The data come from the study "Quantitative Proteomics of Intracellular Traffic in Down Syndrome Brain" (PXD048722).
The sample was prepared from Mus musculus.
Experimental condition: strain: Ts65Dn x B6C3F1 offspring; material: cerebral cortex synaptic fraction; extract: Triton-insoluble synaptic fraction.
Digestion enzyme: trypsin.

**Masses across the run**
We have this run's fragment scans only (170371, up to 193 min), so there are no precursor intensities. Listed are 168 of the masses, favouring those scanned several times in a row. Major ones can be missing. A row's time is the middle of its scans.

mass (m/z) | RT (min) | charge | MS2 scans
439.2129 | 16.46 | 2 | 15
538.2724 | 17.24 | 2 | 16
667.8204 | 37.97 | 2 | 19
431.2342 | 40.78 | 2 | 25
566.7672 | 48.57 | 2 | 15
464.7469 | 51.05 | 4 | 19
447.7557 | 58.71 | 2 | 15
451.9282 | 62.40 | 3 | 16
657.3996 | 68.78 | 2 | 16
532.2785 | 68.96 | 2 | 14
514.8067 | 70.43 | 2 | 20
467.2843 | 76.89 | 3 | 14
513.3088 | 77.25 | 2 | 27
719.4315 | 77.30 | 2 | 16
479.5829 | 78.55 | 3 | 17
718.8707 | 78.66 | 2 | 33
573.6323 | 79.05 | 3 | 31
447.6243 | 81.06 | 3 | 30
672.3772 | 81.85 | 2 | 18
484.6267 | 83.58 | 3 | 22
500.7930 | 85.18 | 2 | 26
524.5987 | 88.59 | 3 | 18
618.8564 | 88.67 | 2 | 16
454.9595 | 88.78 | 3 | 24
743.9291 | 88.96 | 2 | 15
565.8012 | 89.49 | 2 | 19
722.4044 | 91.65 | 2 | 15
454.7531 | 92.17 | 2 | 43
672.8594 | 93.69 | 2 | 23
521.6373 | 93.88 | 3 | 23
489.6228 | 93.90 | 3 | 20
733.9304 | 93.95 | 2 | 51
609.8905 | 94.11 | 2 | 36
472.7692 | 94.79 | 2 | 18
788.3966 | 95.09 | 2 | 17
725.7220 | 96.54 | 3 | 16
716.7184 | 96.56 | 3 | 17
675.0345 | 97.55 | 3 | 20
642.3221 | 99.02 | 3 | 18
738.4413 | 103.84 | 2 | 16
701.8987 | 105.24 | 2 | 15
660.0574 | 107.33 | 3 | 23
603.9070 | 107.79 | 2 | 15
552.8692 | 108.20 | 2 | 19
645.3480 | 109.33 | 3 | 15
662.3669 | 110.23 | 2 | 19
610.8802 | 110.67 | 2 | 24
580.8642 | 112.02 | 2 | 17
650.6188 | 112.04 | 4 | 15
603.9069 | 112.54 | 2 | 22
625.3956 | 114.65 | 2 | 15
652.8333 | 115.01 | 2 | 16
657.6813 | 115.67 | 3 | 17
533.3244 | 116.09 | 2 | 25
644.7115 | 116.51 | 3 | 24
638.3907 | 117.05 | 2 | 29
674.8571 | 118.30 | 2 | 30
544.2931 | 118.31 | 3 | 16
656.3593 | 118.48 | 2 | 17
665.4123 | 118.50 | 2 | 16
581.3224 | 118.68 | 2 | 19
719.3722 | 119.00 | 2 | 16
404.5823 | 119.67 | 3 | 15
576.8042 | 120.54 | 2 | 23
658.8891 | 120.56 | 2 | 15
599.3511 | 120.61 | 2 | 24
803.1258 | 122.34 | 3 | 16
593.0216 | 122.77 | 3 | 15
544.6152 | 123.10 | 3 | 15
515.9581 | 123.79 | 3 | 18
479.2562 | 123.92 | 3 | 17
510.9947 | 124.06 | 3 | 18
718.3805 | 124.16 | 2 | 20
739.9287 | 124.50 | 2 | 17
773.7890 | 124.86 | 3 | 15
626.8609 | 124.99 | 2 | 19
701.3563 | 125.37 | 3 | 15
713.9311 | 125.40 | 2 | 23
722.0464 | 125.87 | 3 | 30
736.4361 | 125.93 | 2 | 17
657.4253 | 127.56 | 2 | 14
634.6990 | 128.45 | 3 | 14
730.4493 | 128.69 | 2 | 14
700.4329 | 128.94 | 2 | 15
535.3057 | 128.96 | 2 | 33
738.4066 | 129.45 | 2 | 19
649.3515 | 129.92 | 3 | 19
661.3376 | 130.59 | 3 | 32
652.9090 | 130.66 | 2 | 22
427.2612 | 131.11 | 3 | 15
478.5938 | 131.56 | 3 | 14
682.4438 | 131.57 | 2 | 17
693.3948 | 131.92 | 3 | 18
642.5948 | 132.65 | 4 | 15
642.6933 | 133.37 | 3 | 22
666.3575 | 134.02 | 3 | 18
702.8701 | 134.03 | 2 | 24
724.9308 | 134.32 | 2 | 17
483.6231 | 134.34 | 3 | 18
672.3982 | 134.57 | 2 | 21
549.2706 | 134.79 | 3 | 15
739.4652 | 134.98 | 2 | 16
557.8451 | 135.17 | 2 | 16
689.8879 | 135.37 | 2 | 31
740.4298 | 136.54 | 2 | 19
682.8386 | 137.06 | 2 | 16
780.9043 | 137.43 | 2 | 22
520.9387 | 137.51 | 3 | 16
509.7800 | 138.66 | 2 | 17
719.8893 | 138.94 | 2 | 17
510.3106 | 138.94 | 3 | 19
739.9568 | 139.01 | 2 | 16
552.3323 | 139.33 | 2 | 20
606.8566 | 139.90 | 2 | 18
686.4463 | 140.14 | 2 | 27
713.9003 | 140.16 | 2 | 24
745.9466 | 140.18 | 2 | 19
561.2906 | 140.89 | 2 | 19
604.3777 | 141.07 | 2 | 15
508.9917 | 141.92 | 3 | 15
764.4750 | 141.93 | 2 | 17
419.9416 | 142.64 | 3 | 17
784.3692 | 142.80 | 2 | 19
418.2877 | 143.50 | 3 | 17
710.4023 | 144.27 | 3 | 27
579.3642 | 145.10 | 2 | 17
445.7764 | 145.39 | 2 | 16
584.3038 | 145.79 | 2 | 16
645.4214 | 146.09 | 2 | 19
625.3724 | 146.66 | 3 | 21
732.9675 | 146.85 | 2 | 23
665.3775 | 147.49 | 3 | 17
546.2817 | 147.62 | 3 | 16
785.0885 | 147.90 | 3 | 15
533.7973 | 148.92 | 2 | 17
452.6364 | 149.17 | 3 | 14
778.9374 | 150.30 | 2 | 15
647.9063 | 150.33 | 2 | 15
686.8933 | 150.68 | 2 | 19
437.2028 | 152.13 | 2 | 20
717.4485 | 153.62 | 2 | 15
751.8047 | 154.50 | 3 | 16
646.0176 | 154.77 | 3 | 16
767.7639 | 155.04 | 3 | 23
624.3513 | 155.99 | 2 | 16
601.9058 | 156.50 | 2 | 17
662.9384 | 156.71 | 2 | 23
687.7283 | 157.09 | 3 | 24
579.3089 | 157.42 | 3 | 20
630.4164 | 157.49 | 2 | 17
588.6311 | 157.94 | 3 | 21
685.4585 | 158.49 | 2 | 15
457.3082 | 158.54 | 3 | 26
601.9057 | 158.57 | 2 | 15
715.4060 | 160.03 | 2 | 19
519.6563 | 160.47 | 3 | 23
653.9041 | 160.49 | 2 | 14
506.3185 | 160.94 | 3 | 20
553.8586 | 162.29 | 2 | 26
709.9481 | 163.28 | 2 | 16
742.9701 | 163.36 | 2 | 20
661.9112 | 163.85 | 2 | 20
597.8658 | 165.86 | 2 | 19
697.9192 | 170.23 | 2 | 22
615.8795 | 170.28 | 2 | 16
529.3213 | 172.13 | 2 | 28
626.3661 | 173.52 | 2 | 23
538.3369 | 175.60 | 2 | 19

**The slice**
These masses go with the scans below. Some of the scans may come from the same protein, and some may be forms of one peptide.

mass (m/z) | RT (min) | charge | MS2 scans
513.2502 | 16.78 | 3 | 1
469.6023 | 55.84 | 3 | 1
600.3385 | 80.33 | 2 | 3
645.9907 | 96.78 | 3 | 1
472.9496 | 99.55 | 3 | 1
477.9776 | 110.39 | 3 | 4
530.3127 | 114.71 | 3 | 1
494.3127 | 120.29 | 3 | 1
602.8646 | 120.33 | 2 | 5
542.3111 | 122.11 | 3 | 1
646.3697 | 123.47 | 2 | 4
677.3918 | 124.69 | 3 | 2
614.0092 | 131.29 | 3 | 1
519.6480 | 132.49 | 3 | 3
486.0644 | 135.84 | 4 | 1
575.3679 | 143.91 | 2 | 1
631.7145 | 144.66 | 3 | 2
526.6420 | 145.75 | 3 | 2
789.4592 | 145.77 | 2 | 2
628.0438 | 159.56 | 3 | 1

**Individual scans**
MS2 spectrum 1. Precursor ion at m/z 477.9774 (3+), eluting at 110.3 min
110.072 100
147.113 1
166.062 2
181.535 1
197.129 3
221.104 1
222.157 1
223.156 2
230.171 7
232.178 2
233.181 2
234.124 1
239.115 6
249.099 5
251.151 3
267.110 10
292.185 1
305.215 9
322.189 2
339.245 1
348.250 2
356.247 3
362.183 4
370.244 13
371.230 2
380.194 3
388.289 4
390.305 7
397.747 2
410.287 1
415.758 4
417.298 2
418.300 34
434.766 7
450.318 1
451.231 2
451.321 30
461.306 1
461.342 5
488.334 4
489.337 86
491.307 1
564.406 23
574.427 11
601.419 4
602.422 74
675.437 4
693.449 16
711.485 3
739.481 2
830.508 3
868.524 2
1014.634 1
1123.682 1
Potential peptides:
1. [TMTpro]-LALHELK[TMTpro], probability 0.99
Peak annotations:
110.072 100 immonium H
147.113 1 ?
166.062 2 ?
181.535 1 ?
197.129 3 ?
221.104 1 ?
222.157 1 ?
223.156 2 internal LH-CO
230.171 7 ?
232.178 2 ?
233.181 2 ?
234.124 1 ?
239.115 6 internal HE-CO
249.099 5 internal HE-H2O
251.151 3 internal LH
267.110 10 internal HE
292.185 1 ?
305.215 9 tag ion
322.189 2 internal ALH
339.245 1 ?
348.250 2 ?
356.247 3 ?
362.183 4 internal LHE-H2O
370.244 13 b4++
371.230 2 ?
380.194 3 internal LHE
388.289 4 ?
390.305 7 a1
397.747 2 ?
410.287 1 ?
415.758 4 y4++
417.298 2 ?
418.300 34 b1
434.766 7 b5++
450.318 1 ?
451.231 2 internal ALHE
451.321 30 y1
461.306 1 ?
461.342 5 a2
488.334 4 ?
489.337 86 b2
491.307 1 b6++
564.406 23 y2
574.427 11 a3
601.419 4 ?
602.422 74 b3
675.437 4 y3-H2O
693.449 16 y3
711.485 3 a4
739.481 2 b4
830.508 3 y4
868.524 2 b5
1014.634 1 y6
1123.682 1 ?

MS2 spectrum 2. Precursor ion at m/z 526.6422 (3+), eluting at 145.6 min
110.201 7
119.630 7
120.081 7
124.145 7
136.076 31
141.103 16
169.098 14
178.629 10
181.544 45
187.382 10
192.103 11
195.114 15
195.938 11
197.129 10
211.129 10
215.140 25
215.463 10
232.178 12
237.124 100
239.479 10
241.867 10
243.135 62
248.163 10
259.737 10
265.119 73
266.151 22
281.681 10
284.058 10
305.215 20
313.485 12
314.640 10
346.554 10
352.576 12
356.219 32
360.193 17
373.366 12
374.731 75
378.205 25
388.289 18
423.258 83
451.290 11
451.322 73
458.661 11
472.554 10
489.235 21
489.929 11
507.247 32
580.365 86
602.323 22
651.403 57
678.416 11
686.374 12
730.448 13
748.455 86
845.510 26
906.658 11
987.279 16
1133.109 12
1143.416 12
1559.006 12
Potential peptides:
1. TYIELLPPAEK[TMTpro], probability 0.99
Peak annotations:
110.201 7 ?
119.630 7 ?
120.081 7 ?
124.145 7 ?
136.076 31 immonium Y
141.103 16 internal PA-CO
169.098 14 internal PA
178.629 10 ?
181.544 45 ?
187.382 10 ?
192.103 11 ?
195.114 15 internal PP
195.938 11 ?
197.129 10 ?
211.129 10 ?
215.140 25 internal IE-CO
215.463 10 ?
232.178 12 ?
237.124 100 a2
239.479 10 ?
241.867 10 ?
243.135 62 internal IE
248.163 10 ?
259.737 10 ?
265.119 73 b2
266.151 22 internal PPA
281.681 10 y2-H2O++
284.058 10 ?
305.215 20 tag ion
313.485 12 ?
314.640 10 ?
346.554 10 ?
352.576 12 ?
356.219 32 internal IEL
360.193 17 b3-H2O
373.366 12 ?
374.731 75 y4++
378.205 25 b3
388.289 18 ?
423.258 83 y5++
451.290 11 ?
451.322 73 y1
458.661 11 ?
472.554 10 ?
489.235 21 b4-H2O
489.929 11 ?
507.247 32 b4
580.365 86 y2
602.323 22 b5-H2O
651.403 57 y3
678.416 11 ?
686.374 12 ?
730.448 13 y4-H2O
748.455 86 y4
845.510 26 y5
906.658 11 ?
987.279 16 ?
1133.109 12 ?
1143.416 12 ?
1559.006 12 ?

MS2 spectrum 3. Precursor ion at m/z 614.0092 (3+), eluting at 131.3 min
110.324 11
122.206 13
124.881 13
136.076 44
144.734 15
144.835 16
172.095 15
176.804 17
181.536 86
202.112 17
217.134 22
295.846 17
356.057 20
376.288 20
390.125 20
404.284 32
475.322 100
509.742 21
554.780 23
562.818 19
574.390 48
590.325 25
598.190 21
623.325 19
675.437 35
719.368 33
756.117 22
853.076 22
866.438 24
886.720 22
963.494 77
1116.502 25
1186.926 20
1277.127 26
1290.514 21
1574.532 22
Potential peptides:
1. [TMTpro]-VAVTTTPFENTSIR, probability 0.99
Peak annotations:
110.324 11 ?
122.206 13 ?
124.881 13 ?
136.076 44 ?
144.734 15 ?
144.835 16 ?
172.095 15 ?
176.804 17 ?
181.536 86 ?
202.112 17 ?
217.134 22 ?
295.846 17 ?
356.057 20 ?
376.288 20 a1
390.125 20 ?
404.284 32 b1
475.322 100 b2
509.742 21 ?
554.780 23 ?
562.818 19 ?
574.390 48 b3
590.325 25 y5
598.190 21 ?
623.325 19 ?
675.437 35 b4
719.368 33 y6
756.117 22 ?
853.076 22 ?
866.438 24 y7
886.720 22 ?
963.494 77 y8
1116.502 25 ?
1186.926 20 ?
1277.127 26 ?
1290.514 21 ?
1574.532 22 ?

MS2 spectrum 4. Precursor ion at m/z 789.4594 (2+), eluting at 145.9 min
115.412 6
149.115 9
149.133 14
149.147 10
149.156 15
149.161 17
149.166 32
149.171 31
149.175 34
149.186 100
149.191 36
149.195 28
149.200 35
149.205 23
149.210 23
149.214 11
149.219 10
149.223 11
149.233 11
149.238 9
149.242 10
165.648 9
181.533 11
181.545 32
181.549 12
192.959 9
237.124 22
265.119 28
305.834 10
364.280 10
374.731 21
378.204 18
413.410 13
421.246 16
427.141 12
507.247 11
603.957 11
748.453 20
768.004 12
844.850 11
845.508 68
Same neutral mass as scan 2, in a different charge state and at about the same time. Recurring here: that scan's b2, b3, b4, y4 and y5.
Potential peptides:
1. TYIELLPPAEK[TMTpro], probability 0.99
Peak annotations:
115.412 6 ?
149.115 9 ?
149.133 14 ?
149.147 10 ?
149.156 15 ?
149.161 17 ?
149.166 32 ?
149.171 31 ?
149.175 34 ?
149.186 100 ?
149.191 36 ?
149.195 28 ?
149.200 35 ?
149.205 23 ?
149.210 23 ?
149.214 11 ?
149.219 10 ?
149.223 11 ?
149.233 11 ?
149.238 9 ?
149.242 10 ?
165.648 9 ?
181.533 11 ?
181.545 32 ?
181.549 12 ?
192.959 9 ?
237.124 22 a2
265.119 28 b2
305.834 10 ?
364.280 10 ?
374.731 21 ?
378.204 18 b3
413.410 13 ?
421.246 16 ?
427.141 12 ?
507.247 11 b4
603.957 11 ?
748.453 20 y4
768.004 12 ?
844.850 11 ?
845.508 68 y5

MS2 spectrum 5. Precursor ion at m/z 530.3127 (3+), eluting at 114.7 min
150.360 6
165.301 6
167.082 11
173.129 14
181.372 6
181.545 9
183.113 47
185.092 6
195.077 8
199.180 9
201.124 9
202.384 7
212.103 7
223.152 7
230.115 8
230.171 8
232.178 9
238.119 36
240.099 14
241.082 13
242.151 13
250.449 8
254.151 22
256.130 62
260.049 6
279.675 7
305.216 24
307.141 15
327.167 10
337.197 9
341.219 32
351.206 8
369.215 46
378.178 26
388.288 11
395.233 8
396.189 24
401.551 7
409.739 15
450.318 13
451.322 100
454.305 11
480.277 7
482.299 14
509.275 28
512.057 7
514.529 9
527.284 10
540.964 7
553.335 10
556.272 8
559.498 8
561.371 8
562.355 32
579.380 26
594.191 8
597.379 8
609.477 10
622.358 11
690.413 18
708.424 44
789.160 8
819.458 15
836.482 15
Potential peptides:
1. LSAPSALLQEQK[TMTpro], probability 0.99
Peak annotations:
150.360 6 ?
165.301 6 ?
167.082 11 internal PS-H2O
173.129 14 a2
181.372 6 ?
181.545 9 ?
183.113 47 b2-H2O
185.092 6 internal PS
195.077 8 ?
199.180 9 ?
201.124 9 b2
202.384 7 ?
212.103 7 ?
223.152 7 ?
230.115 8 ?
230.171 8 ?
232.178 9 ?
238.119 36 internal SAP-H2O
240.099 14 ?
241.082 13 ?
242.151 13 internal LQ
250.449 8 ?
254.151 22 b3-H2O
256.130 62 internal SAP
260.049 6 ?
279.675 7 ?
305.216 24 tag ion
307.141 15 ?
327.167 10 internal APSA
337.197 9 ?
341.219 32 a4
351.206 8 b4-H2O
369.215 46 b4
378.178 26 ?
388.288 11 ?
395.233 8 ?
396.189 24 ?
401.551 7 ?
409.739 15 y4-H2O++
450.318 13 ?
451.322 100 y1
454.305 11 ?
480.277 7 ?
482.299 14 internal PSALL
509.275 28 b6-H2O
512.057 7 ?
514.529 9 ?
527.284 10 b6
540.964 7 ?
553.335 10 ?
556.272 8 ?
559.498 8 ?
561.371 8 y2-H2O
562.355 32 y2-NH3
579.380 26 y2
594.191 8 ?
597.379 8 ?
609.477 10 ?
622.358 11 b7-H2O
690.413 18 y3-H2O
708.424 44 y3
789.160 8 ?
819.458 15 y4-NH3
836.482 15 y4

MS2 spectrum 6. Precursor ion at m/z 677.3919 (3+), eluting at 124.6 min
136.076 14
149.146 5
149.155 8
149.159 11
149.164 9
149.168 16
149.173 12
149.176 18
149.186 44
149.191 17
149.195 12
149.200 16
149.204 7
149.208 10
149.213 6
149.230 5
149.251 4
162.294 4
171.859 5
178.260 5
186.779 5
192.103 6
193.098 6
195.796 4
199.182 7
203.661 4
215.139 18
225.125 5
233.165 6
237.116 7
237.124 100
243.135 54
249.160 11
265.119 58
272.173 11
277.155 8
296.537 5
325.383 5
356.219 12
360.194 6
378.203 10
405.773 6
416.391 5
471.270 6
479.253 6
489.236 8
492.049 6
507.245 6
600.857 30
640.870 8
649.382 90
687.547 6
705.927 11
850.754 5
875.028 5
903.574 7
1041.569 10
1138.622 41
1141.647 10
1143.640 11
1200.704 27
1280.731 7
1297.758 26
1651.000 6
Compared with scan 2, this peptide measures about 452.25 Da heavier. Recurring here: that scan's b2, b3 and b4. Moved by the same mass, divided by the ion's charge: scan 2's y1 to 903.574 (y5 here), y4 to 1200.704 (y8 here), y4++ to 600.857 (y8++ here), y5 to 1297.758 (y9 here), y5++ to 649.382 (y9++ here).
Potential peptides:
1. TYIELLPPAEK[TMTpro]AQPR, probability 0.99
Peak annotations:
136.076 14 immonium Y
149.146 5 ?
149.155 8 ?
149.159 11 ?
149.164 9 ?
149.168 16 ?
149.173 12 ?
149.176 18 ?
149.186 44 ?
149.191 17 ?
149.195 12 ?
149.200 16 ?
149.204 7 ?
149.208 10 ?
149.213 6 ?
149.230 5 ?
149.251 4 ?
162.294 4 ?
171.859 5 ?
178.260 5 ?
186.779 5 ?
192.103 6 ?
193.098 6 ?
195.796 4 ?
199.182 7 ?
203.661 4 ?
215.139 18 internal IE-CO
225.125 5 internal IE-H2O
233.165 6 ?
237.116 7 ?
237.124 100 a2
243.135 54 internal IE
249.160 11 internal YI-CO
265.119 58 b2
272.173 11 y2
277.155 8 internal YI
296.537 5 ?
325.383 5 ?
356.219 12 internal IEL
360.194 6 b3-H2O
378.203 10 b3
405.773 6 ?
416.391 5 ?
471.270 6 y4
479.253 6 a4
489.236 8 b4-H2O
492.049 6 ?
507.245 6 b4
600.857 30 y8++
640.870 8 y9-NH3++
649.382 90 y9++
687.547 6 ?
705.927 11 y10++
850.754 5 ?
875.028 5 ?
903.574 7 y5
1041.569 10 ?
1138.622 41 ?
1141.647 10 ?
1143.640 11 ?
1200.704 27 y8
1280.731 7 y9-NH3
1297.758 26 y9
1651.000 6 ?

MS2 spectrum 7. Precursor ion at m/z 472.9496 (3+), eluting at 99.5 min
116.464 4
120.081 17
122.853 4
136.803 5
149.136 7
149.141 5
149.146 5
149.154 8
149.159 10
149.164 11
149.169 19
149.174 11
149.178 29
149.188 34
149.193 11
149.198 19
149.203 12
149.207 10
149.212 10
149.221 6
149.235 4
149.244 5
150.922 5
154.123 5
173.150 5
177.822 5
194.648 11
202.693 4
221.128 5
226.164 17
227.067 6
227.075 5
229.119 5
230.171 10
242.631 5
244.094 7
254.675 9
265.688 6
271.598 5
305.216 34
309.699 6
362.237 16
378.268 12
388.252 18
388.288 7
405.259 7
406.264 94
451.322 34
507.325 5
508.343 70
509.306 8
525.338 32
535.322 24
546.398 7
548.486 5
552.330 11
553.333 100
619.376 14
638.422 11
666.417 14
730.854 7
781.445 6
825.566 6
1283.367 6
Potential peptides:
1. [TMTpro]-TFIDQGK[TMTpro], probability 0.98
Peak annotations:
116.464 4 ?
120.081 17 immonium F
122.853 4 ?
136.803 5 ?
149.136 7 ?
149.141 5 ?
149.146 5 ?
149.154 8 ?
149.159 10 ?
149.164 11 ?
149.169 19 ?
149.174 11 ?
149.178 29 ?
149.188 34 ?
149.193 11 ?
149.198 19 ?
149.203 12 ?
149.207 10 ?
149.212 10 ?
149.221 6 ?
149.235 4 ?
149.244 5 ?
150.922 5 ?
154.123 5 ?
173.150 5 ?
177.822 5 ?
194.648 11 ?
202.693 4 ?
221.128 5 ?
226.164 17 y1++
227.067 6 ?
227.075 5 ?
229.119 5 internal ID
230.171 10 ?
242.631 5 ?
244.094 7 internal DQ
254.675 9 y2++
265.688 6 ?
271.598 5 ?
305.216 34 tag ion
309.699 6 ?
362.237 16 ?
378.268 12 a1
388.252 18 ?
388.288 7 ?
405.259 7 ?
406.264 94 b1
451.322 34 y1
507.325 5 ?
508.343 70 y2
509.306 8 ?
525.338 32 a2
535.322 24 b2-H2O
546.398 7 ?
548.486 5 ?
552.330 11 ?
553.333 100 b2
619.376 14 y3-NH3
638.422 11 a3
666.417 14 b3
730.854 7 ?
781.445 6 b4
825.566 6 ?
1283.367 6 ?

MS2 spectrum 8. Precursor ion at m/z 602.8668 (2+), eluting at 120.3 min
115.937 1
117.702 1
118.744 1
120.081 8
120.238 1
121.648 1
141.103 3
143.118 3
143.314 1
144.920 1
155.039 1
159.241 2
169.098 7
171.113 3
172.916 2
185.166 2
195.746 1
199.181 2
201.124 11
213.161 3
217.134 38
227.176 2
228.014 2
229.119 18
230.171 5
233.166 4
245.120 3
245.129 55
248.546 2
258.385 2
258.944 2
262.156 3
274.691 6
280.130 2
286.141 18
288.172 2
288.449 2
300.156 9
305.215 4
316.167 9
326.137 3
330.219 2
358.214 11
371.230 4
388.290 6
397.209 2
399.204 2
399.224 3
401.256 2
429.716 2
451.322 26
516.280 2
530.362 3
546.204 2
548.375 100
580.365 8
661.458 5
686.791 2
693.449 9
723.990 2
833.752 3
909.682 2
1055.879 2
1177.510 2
Potential peptides:
1. VEAPFIPK[TMTpro], probability 0.99
Peak annotations:
115.937 1 ?
117.702 1 ?
118.744 1 ?
120.081 8 immonium F
120.238 1 ?
121.648 1 ?
141.103 3 internal AP-CO
143.118 3 ?
143.314 1 ?
144.920 1 ?
155.039 1 ?
159.241 2 ?
169.098 7 internal AP
171.113 3 ?
172.916 2 ?
185.166 2 ?
195.746 1 ?
199.181 2 ?
201.124 11 a2
213.161 3 ?
217.134 38 internal PF-CO
227.176 2 ?
228.014 2 ?
229.119 18 b2
230.171 5 ?
233.166 4 ?
245.120 3 ?
245.129 55 internal PF
248.546 2 ?
258.385 2 ?
258.944 2 ?
262.156 3 ?
274.691 6 ?
280.130 2 ?
286.141 18 ?
288.172 2 ?
288.449 2 ?
300.156 9 b3
305.215 4 tag ion
316.167 9 internal APF
326.137 3 ?
330.219 2 ?
358.214 11 internal PFI
371.230 4 ?
388.290 6 ?
397.209 2 b4
399.204 2 ?
399.224 3 ?
401.256 2 ?
429.716 2 ?
451.322 26 y1
516.280 2 ?
530.362 3 y2-H2O
546.204 2 ?
548.375 100 y2
580.365 8 ?
661.458 5 y3
686.791 2 ?
693.449 9 ?
723.990 2 ?
833.752 3 ?
909.682 2 ?
1055.879 2 ?
1177.510 2 ?

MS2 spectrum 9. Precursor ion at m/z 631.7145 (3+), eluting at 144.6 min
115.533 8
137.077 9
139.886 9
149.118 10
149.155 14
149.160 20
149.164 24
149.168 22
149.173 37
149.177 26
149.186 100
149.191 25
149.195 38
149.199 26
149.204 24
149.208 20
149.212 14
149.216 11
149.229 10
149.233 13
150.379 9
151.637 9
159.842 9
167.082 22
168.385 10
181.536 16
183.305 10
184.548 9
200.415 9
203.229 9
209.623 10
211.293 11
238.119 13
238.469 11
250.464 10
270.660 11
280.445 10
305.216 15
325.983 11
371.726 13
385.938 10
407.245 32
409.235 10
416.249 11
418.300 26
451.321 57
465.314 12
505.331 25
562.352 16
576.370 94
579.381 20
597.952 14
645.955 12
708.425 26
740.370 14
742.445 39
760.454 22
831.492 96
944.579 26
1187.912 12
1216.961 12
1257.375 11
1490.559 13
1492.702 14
Compared with scan 5, the neutral mass is about 304.21 Da heavier. The peaks in common include that scan's y1, y2 and y3. Moved by the same mass: that scan's b2 to 505.331, b6 to 831.492.
Potential peptides:
1. [TMTpro]-LSAPSALLQEQK[TMTpro], probability 0.99
Peak annotations:
115.533 8 ?
137.077 9 ?
139.886 9 ?
149.118 10 ?
149.155 14 ?
149.160 20 ?
149.164 24 ?
149.168 22 ?
149.173 37 ?
149.177 26 ?
149.186 100 ?
149.191 25 ?
149.195 38 ?
149.199 26 ?
149.204 24 ?
149.208 20 ?
149.212 14 ?
149.216 11 ?
149.229 10 ?
149.233 13 ?
150.379 9 ?
151.637 9 ?
159.842 9 ?
167.082 22 ?
168.385 10 ?
181.536 16 ?
183.305 10 ?
184.548 9 ?
200.415 9 ?
203.229 9 ?
209.623 10 ?
211.293 11 ?
238.119 13 ?
238.469 11 ?
250.464 10 ?
270.660 11 ?
280.445 10 ?
305.216 15 tag ion
325.983 11 ?
371.726 13 ?
385.938 10 ?
407.245 32 ?
409.235 10 ?
416.249 11 ?
418.300 26 b1
451.321 57 y1
465.314 12 ?
505.331 25 b2
562.352 16 y2-NH3
576.370 94 b3
579.381 20 y2
597.952 14 ?
645.955 12 ?
708.425 26 y3
740.370 14 ?
742.445 39 b5-H2O
760.454 22 b5
831.492 96 b6
944.579 26 b7
1187.912 12 ?
1216.961 12 ?
1257.375 11 ?
1490.559 13 ?
1492.702 14 ?

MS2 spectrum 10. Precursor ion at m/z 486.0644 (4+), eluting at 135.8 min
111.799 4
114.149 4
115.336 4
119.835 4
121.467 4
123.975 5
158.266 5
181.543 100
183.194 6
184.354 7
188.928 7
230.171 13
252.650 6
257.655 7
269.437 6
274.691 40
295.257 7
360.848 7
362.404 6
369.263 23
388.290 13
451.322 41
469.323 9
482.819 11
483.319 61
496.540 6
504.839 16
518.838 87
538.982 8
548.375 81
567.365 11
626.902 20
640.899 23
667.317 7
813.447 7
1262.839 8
Potential peptides:
1. [TMTpro]-K[TMTpro]VEAPFIPK[TMTpro], probability 0.99
Peak annotations:
111.799 4 ?
114.149 4 ?
115.336 4 ?
119.835 4 ?
121.467 4 ?
123.975 5 ?
158.266 5 ?
181.543 100 ?
183.194 6 ?
184.354 7 ?
188.928 7 ?
230.171 13 ?
252.650 6 ?
257.655 7 ?
269.437 6 ?
274.691 40 y2++
295.257 7 ?
360.848 7 ?
362.404 6 ?
369.263 23 b1++
388.290 13 ?
451.322 41 y1
469.323 9 ?
482.819 11 ?
483.319 61 b3++
496.540 6 ?
504.839 16 ?
518.838 87 b4++
538.982 8 ?
548.375 81 y2
567.365 11 b5++
626.902 20 ?
640.899 23 b6++
667.317 7 ?
813.447 7 ?
1262.839 8 ?

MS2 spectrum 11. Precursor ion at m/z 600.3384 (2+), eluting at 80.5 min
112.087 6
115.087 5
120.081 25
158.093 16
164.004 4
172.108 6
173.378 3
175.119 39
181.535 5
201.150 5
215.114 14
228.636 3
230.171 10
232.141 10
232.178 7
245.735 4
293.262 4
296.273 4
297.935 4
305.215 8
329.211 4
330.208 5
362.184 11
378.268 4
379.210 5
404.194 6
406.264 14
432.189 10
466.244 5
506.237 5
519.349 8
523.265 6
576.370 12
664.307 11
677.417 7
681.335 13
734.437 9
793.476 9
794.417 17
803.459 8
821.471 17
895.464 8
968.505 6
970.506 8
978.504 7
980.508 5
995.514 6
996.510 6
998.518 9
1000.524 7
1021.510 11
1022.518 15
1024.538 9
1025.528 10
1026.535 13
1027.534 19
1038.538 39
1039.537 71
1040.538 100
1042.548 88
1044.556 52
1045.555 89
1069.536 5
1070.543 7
Potential peptides:
1. [TMTpro]-TLGTGSFGR, probability 0.99
Peak annotations:
112.087 6 immonium R-NH3
115.087 5 ?
120.081 25 immonium F
158.093 16 y1-NH3
164.004 4 ?
172.108 6 ?
173.378 3 ?
175.119 39 y1
181.535 5 ?
201.150 5 ?
215.114 14 y2-NH3
228.636 3 ?
230.171 10 ?
232.141 10 y2
232.178 7 ?
245.735 4 ?
293.262 4 ?
296.273 4 ?
297.935 4 ?
305.215 8 tag ion
329.211 4 ?
330.208 5 ?
362.184 11 y3-NH3
378.268 4 a1
379.210 5 y3
404.194 6 ?
406.264 14 b1
432.189 10 ?
466.244 5 y4
506.237 5 y5-NH3
519.349 8 b2
523.265 6 y5
576.370 12 b3
664.307 11 y7-NH3
677.417 7 b4
681.335 13 y7
734.437 9 b5
793.476 9 a6
794.417 17 y8
803.459 8 b6-H2O
821.471 17 b6
895.464 8 ?
968.505 6 ?
970.506 8 ?
978.504 7 ?
980.508 5 ?
995.514 6 ?
996.510 6 ?
998.518 9 ?
1000.524 7 ?
1021.510 11 ?
1022.518 15 ?
1024.538 9 ?
1025.528 10 ?
1026.535 13 ?
1027.534 19 ?
1038.538 39 ?
1039.537 71 ?
1040.538 100 ?
1042.548 88 ?
1044.556 52 ?
1045.555 89 ?
1069.536 5 ?
1070.543 7 ?

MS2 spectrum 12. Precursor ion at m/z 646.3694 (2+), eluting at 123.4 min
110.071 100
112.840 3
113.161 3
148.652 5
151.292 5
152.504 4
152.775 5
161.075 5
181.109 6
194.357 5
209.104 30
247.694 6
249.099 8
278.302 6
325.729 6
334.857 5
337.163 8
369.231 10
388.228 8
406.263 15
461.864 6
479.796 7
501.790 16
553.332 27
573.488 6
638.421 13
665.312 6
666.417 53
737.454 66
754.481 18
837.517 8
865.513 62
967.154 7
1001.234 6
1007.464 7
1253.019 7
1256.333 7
Potential peptides:
1. [TMTpro]-TFLAQHASL, probability 0.95
Peak annotations:
110.071 100 immonium H
112.840 3 ?
113.161 3 ?
148.652 5 ?
151.292 5 ?
152.504 4 ?
152.775 5 ?
161.075 5 ?
181.109 6 internal HA-CO
194.357 5 ?
209.104 30 internal HA
247.694 6 ?
249.099 8 ?
278.302 6 ?
325.729 6 ?
334.857 5 ?
337.163 8 internal AQH
369.231 10 ?
388.228 8 ?
406.263 15 b1
461.864 6 ?
479.796 7 ?
501.790 16 b6++
553.332 27 b2
573.488 6 ?
638.421 13 a3
665.312 6 ?
666.417 53 b3
737.454 66 b4
754.481 18 ?
837.517 8 a5
865.513 62 b5
967.154 7 ?
1001.234 6 ?
1007.464 7 ?
1253.019 7 ?
1256.333 7 ?

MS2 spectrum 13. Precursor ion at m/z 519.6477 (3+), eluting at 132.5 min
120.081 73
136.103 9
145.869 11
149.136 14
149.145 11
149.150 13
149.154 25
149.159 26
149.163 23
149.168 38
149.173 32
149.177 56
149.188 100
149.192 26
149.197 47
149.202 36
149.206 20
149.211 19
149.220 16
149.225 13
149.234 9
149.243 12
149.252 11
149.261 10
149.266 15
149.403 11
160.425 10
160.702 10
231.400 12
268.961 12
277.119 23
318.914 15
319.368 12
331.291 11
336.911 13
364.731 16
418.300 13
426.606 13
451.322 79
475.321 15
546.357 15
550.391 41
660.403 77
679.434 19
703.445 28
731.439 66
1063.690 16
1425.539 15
Potential peptides:
1. [TMTpro]-LGAGGAFEVK[TMTpro], probability 0.99
Peak annotations:
120.081 73 immonium F
136.103 9 ?
145.869 11 ?
149.136 14 ?
149.145 11 ?
149.150 13 ?
149.154 25 ?
149.159 26 ?
149.163 23 ?
149.168 38 ?
149.173 32 ?
149.177 56 ?
149.188 100 ?
149.192 26 ?
149.197 47 ?
149.202 36 ?
149.206 20 ?
149.211 19 ?
149.220 16 ?
149.225 13 ?
149.234 9 ?
149.243 12 ?
149.252 11 ?
149.261 10 ?
149.266 15 ?
149.403 11 ?
160.425 10 ?
160.702 10 ?
231.400 12 ?
268.961 12 ?
277.119 23 ?
318.914 15 ?
319.368 12 ?
331.291 11 ?
336.911 13 ?
364.731 16 ?
418.300 13 b1
426.606 13 ?
451.322 79 y1
475.321 15 b2
546.357 15 b3
550.391 41 y2
660.403 77 b5
679.434 19 y3
703.445 28 a6
731.439 66 b6
1063.690 16 ?
1425.539 15 ?

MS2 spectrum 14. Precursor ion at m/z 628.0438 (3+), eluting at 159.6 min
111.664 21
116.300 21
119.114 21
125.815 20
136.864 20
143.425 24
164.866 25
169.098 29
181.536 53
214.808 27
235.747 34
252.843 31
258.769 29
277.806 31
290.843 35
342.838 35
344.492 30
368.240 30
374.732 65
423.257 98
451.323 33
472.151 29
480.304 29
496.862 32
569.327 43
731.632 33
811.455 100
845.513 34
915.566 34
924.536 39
Against scan 2, this peptide measures about 304.20 Da heavier. Recurring here: that scan's y1, y4++, y5 and y5++. Moved by the same mass: that scan's b2 to 569.327, b4 to 811.455.
Potential peptides:
1. [TMTpro]-TYIELLPPAEK[TMTpro], probability 0.99
Peak annotations:
111.664 21 ?
116.300 21 ?
119.114 21 ?
125.815 20 ?
136.864 20 ?
143.425 24 ?
164.866 25 ?
169.098 29 ?
181.536 53 ?
214.808 27 ?
235.747 34 ?
252.843 31 ?
258.769 29 ?
277.806 31 ?
290.843 35 ?
342.838 35 ?
344.492 30 ?
368.240 30 ?
374.732 65 y4++
423.257 98 y5++
451.323 33 y1
472.151 29 ?
480.304 29 ?
496.862 32 ?
569.327 43 b2
731.632 33 ?
811.455 100 b4
845.513 34 y5
915.566 34 ?
924.536 39 b5

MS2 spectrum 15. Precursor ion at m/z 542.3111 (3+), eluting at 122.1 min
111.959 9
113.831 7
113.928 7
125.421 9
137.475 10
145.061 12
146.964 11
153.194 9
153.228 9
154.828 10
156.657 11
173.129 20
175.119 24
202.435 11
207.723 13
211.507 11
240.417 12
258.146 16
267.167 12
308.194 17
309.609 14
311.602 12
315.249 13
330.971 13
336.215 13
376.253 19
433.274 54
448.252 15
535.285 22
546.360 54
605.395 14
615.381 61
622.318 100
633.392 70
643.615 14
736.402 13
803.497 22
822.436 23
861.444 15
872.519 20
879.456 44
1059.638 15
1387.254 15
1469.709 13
Potential peptides:
1. [TMTpro]-AGLSLGSISSSSVR, probability 0.99
Peak annotations:
111.959 9 ?
113.831 7 ?
113.928 7 ?
125.421 9 ?
137.475 10 ?
145.061 12 internal GS
146.964 11 ?
153.194 9 ?
153.228 9 ?
154.828 10 ?
156.657 11 ?
173.129 20 ?
175.119 24 y1
202.435 11 ?
207.723 13 ?
211.507 11 ?
240.417 12 ?
258.146 16 internal GLS
267.167 12 ?
308.194 17 ?
309.609 14 ?
311.602 12 ?
315.249 13 ?
330.971 13 ?
336.215 13 ?
376.253 19 b1
433.274 54 b2
448.252 15 y4
535.285 22 y5
546.360 54 b3
605.395 14 a4
615.381 61 b4-H2O
622.318 100 y6
633.392 70 b4
643.615 14 ?
736.402 13 ?
803.497 22 b6
822.436 23 y8
861.444 15 y9-H2O
872.519 20 b7-H2O
879.456 44 y9
1059.638 15 ?
1387.254 15 ?
1469.709 13 ?

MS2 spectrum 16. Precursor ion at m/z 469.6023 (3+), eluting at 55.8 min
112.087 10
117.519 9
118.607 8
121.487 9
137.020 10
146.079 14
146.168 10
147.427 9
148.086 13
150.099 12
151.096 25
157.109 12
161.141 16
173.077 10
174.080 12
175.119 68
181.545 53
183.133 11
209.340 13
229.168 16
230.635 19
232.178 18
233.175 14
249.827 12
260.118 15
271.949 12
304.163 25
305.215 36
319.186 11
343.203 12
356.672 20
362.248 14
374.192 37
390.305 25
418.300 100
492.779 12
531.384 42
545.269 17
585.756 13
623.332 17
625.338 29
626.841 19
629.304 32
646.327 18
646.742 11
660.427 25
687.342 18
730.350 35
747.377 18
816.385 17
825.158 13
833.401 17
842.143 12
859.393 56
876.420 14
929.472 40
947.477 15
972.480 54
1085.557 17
Potential peptides:
1. [TMTpro]-LIETGERER, probability 0.99
Peak annotations:
112.087 10 immonium R-NH3
117.519 9 ?
118.607 8 ?
121.487 9 ?
137.020 10 ?
146.079 14 ?
146.168 10 ?
147.427 9 ?
148.086 13 ?
150.099 12 ?
151.096 25 ?
157.109 12 y1-H2O
161.141 16 ?
173.077 10 ?
174.080 12 ?
175.119 68 y1
181.545 53 ?
183.133 11 ?
209.340 13 ?
229.168 16 ?
230.635 19 y3++
232.178 18 ?
233.175 14 ?
249.827 12 ?
260.118 15 ?
271.949 12 ?
304.163 25 y2
305.215 36 tag ion
319.186 11 ?
343.203 12 ?
356.672 20 ?
362.248 14 ?
374.192 37 y6++
390.305 25 a1
418.300 100 b1
492.779 12 ?
531.384 42 b2
545.269 17 ?
585.756 13 ?
623.332 17 ?
625.338 29 ?
626.841 19 ?
629.304 32 y5-NH3
646.327 18 y5
646.742 11 ?
660.427 25 b3
687.342 18 ?
730.350 35 y6-NH3
747.377 18 y6
816.385 17 ?
825.158 13 ?
833.401 17 ?
842.143 12 ?
859.393 56 y7-NH3
876.420 14 y7
929.472 40 ?
947.477 15 ?
972.480 54 y8-NH3
1085.557 17 ?

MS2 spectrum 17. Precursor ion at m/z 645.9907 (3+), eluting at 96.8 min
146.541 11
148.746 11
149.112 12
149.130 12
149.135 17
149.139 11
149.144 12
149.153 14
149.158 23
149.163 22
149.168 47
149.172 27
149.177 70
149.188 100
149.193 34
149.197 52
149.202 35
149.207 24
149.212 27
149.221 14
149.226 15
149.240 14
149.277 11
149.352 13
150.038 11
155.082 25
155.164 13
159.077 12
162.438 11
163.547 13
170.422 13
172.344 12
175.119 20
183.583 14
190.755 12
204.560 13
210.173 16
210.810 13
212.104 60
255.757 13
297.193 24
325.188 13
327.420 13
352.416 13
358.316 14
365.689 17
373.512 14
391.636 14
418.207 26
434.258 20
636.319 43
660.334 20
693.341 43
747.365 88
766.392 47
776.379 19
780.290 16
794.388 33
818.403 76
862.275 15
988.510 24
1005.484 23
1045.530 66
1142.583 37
Potential peptides:
1. [TMTpro]-ESDGTPGGLASLENER, probability 0.99
Peak annotations:
146.541 11 ?
148.746 11 ?
149.112 12 ?
149.130 12 ?
149.135 17 ?
149.139 11 ?
149.144 12 ?
149.153 14 ?
149.158 23 ?
149.163 22 ?
149.168 47 ?
149.172 27 ?
149.177 70 ?
149.188 100 ?
149.193 34 ?
149.197 52 ?
149.202 35 ?
149.207 24 ?
149.212 27 ?
149.221 14 ?
149.226 15 ?
149.240 14 ?
149.277 11 ?
149.352 13 ?
150.038 11 ?
155.082 25 ?
155.164 13 ?
159.077 12 ?
162.438 11 ?
163.547 13 ?
170.422 13 ?
172.344 12 ?
175.119 20 y1
183.583 14 ?
190.755 12 ?
204.560 13 ?
210.173 16 ?
210.810 13 ?
212.104 60 internal PGG
255.757 13 ?
297.193 24 ?
325.188 13 internal PGGL
327.420 13 ?
352.416 13 ?
358.316 14 ?
365.689 17 ?
373.512 14 ?
391.636 14 ?
418.207 26 y3
434.258 20 b1
636.319 43 b3
660.334 20 y5
693.341 43 b4
747.365 88 y6
766.392 47 a5
776.379 19 b5-H2O
780.290 16 ?
794.388 33 b5
818.403 76 y7
862.275 15 ?
988.510 24 y9
1005.484 23 b8
1045.530 66 y10
1142.583 37 y11

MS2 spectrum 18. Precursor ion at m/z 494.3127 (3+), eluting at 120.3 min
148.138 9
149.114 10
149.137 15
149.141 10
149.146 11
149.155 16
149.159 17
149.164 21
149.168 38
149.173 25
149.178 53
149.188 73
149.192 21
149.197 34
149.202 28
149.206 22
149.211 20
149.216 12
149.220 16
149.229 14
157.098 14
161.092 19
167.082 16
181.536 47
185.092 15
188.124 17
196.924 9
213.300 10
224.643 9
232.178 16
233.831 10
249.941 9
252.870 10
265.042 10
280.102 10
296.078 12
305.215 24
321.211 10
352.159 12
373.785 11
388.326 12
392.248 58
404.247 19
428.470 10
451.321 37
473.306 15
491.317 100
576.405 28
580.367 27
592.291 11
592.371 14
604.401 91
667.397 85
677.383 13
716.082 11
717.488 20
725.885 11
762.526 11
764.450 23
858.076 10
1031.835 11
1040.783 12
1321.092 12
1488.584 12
Potential peptides:
1. [TMTpro]-SVLLPSEK[TMTpro], probability 0.99
Peak annotations:
148.138 9 ?
149.114 10 ?
149.137 15 ?
149.141 10 ?
149.146 11 ?
149.155 16 ?
149.159 17 ?
149.164 21 ?
149.168 38 ?
149.173 25 ?
149.178 53 ?
149.188 73 ?
149.192 21 ?
149.197 34 ?
149.202 28 ?
149.206 22 ?
149.211 20 ?
149.216 12 ?
149.220 16 ?
149.229 14 ?
157.098 14 ?
161.092 19 ?
167.082 16 ?
181.536 47 ?
185.092 15 ?
188.124 17 ?
196.924 9 ?
213.300 10 ?
224.643 9 ?
232.178 16 ?
233.831 10 ?
249.941 9 ?
252.870 10 ?
265.042 10 ?
280.102 10 ?
296.078 12 ?
305.215 24 tag ion
321.211 10 ?
352.159 12 ?
373.785 11 ?
388.326 12 ?
392.248 58 b1
404.247 19 ?
428.470 10 ?
451.321 37 y1
473.306 15 b2-H2O
491.317 100 b2
576.405 28 a3
580.367 27 y2
592.291 11 ?
592.371 14 ?
604.401 91 b3
667.397 85 y3
677.383 13 ?
716.082 11 ?
717.488 20 b4
725.885 11 ?
762.526 11 ?
764.450 23 y4
858.076 10 ?
1031.835 11 ?
1040.783 12 ?
1321.092 12 ?
1488.584 12 ?

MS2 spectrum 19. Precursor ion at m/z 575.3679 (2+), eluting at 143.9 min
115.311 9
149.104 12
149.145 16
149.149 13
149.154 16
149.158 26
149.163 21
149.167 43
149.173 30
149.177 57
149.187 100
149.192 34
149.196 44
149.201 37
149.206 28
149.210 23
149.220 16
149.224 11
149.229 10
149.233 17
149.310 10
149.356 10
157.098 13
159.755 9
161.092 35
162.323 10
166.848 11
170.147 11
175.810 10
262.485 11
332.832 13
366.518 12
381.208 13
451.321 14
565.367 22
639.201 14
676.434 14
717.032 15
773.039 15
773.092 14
Potential peptides: unassigned

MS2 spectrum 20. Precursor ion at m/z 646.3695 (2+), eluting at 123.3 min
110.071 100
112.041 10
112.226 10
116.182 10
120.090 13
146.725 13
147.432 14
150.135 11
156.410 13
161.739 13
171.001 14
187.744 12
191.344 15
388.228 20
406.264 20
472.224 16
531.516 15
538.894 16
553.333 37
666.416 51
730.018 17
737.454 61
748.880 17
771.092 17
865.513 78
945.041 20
The same precursor as scan 12 and at about the same time. Recurring here: that scan's b1, b2, b3, b4 and b5.
Potential peptides:
1. [TMTpro]-TFLAQHASL, probability 0.95
Peak annotations:
110.071 100 immonium H
112.041 10 ?
112.226 10 ?
116.182 10 ?
120.090 13 ?
146.725 13 ?
147.432 14 ?
150.135 11 ?
156.410 13 ?
161.739 13 ?
171.001 14 ?
187.744 12 ?
191.344 15 ?
388.228 20 ?
406.264 20 b1
472.224 16 ?
531.516 15 ?
538.894 16 ?
553.333 37 b2
666.416 51 b3
730.018 17 ?
737.454 61 b4
748.880 17 ?
771.092 17 ?
865.513 78 b5
945.041 20 ?

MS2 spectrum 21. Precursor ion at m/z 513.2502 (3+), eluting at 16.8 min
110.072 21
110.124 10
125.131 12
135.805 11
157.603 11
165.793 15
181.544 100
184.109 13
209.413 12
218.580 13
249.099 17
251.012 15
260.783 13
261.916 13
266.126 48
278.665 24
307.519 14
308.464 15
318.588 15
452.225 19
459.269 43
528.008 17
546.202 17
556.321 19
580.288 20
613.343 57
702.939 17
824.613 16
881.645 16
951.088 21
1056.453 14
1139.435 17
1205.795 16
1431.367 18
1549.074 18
Potential peptides:
1. HQSVQTEDGPGGVAR, probability 0.90
Peak annotations:
110.072 21 immonium H
110.124 10 ?
125.131 12 ?
135.805 11 ?
157.603 11 ?
165.793 15 ?
181.544 100 ?
184.109 13 ?
209.413 12 ?
218.580 13 ?
249.099 17 b2-NH3
251.012 15 ?
260.783 13 ?
261.916 13 ?
266.126 48 b2
278.665 24 y6++
307.519 14 ?
308.464 15 ?
318.588 15 ?
452.225 19 b4
459.269 43 y5
528.008 17 ?
546.202 17 ?
556.321 19 y6
580.288 20 b5
613.343 57 y7
702.939 17 ?
824.613 16 ?
881.645 16 ?
951.088 21 ?
1056.453 14 ?
1139.435 17 ?
1205.795 16 ?
1431.367 18 ?
1549.074 18 ?

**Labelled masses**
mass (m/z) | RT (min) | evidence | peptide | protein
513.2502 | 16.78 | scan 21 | HQSVQTEDGPGGVAR | Mast1
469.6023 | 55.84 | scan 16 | [TMTpro]-LIETGERER | Eny2
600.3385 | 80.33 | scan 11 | [TMTpro]-TLGTGSFGR | Prkacb (or a close relative)
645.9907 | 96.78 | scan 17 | [TMTpro]-ESDGTPGGLASLENER | Sorbs1
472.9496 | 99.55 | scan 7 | [TMTpro]-TFIDQGK[TMTpro] | Ak3
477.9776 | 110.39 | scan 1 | [TMTpro]-LALHELK[TMTpro] | Ak3
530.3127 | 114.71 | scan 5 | LSAPSALLQEQK[TMTpro] | Sorbs1
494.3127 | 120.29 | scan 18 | [TMTpro]-SVLLPSEK[TMTpro] | Sorbs1
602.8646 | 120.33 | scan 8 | VEAPFIPK[TMTpro] | Prkacb (or a close relative)
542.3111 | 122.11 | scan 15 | [TMTpro]-AGLSLGSISSSSVR | Sorbs1
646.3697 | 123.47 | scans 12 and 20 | [TMTpro]-TFLAQHASL | Eny2
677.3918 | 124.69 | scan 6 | TYIELLPPAEK[TMTpro]AQPR | Sorbs1
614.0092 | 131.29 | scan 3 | [TMTpro]-VAVTTTPFENTSIR | Mast1
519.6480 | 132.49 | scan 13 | [TMTpro]-LGAGGAFEVK[TMTpro] | Mast1
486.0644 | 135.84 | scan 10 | [TMTpro]-K[TMTpro]VEAPFIPK[TMTpro] | Prkacb (or a close relative)
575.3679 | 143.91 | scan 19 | unknown | -
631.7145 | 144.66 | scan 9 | [TMTpro]-LSAPSALLQEQK[TMTpro] | Sorbs1
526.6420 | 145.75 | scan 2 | TYIELLPPAEK[TMTpro] | Sorbs1
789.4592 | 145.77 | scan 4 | TYIELLPPAEK[TMTpro] | Sorbs1
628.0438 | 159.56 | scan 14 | [TMTpro]-TYIELLPPAEK[TMTpro] | Sorbs1

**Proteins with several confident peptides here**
- Scans 1 and 7: 2 peptides of GTP:AMP phosphotransferase AK3, mitochondrial (Ak3, Q9WTP7). These scans cover residues 58-64 and 74-80 of its 227 residues.
- Scans 2, 4, 5, 6, 9, 14, 15, 17 and 18: 6 peptides of Sorbin and SH3 domain-containing protein 1 (Sorbs1, Q62417). These scans cover residues 431-446, 532-551, 632-645 and 1101-1115 of its 1290 residues.
- Scans 3, 13 and 21: 3 peptides of Microtubule-associated serine/threonine-protein kinase 1 (Mast1, Q9R1L5). These scans cover residues 635-644, 1049-1062 and 1392-1406 of its 1570 residues.
- Scans 8, 10 and 11: 3 peptides of cAMP-dependent protein kinase catalytic subunit beta (Prkacb, P68181). These scans cover residues 49-57 and 310-318 of its 351 residues. Each could also come from a close relative.
- Scans 12, 16 and 20: 2 peptides of Transcription and mRNA export factor ENY2 (Eny2, Q9JIX0). These scans cover residues 20-28 and 93-101 of its 101 residues.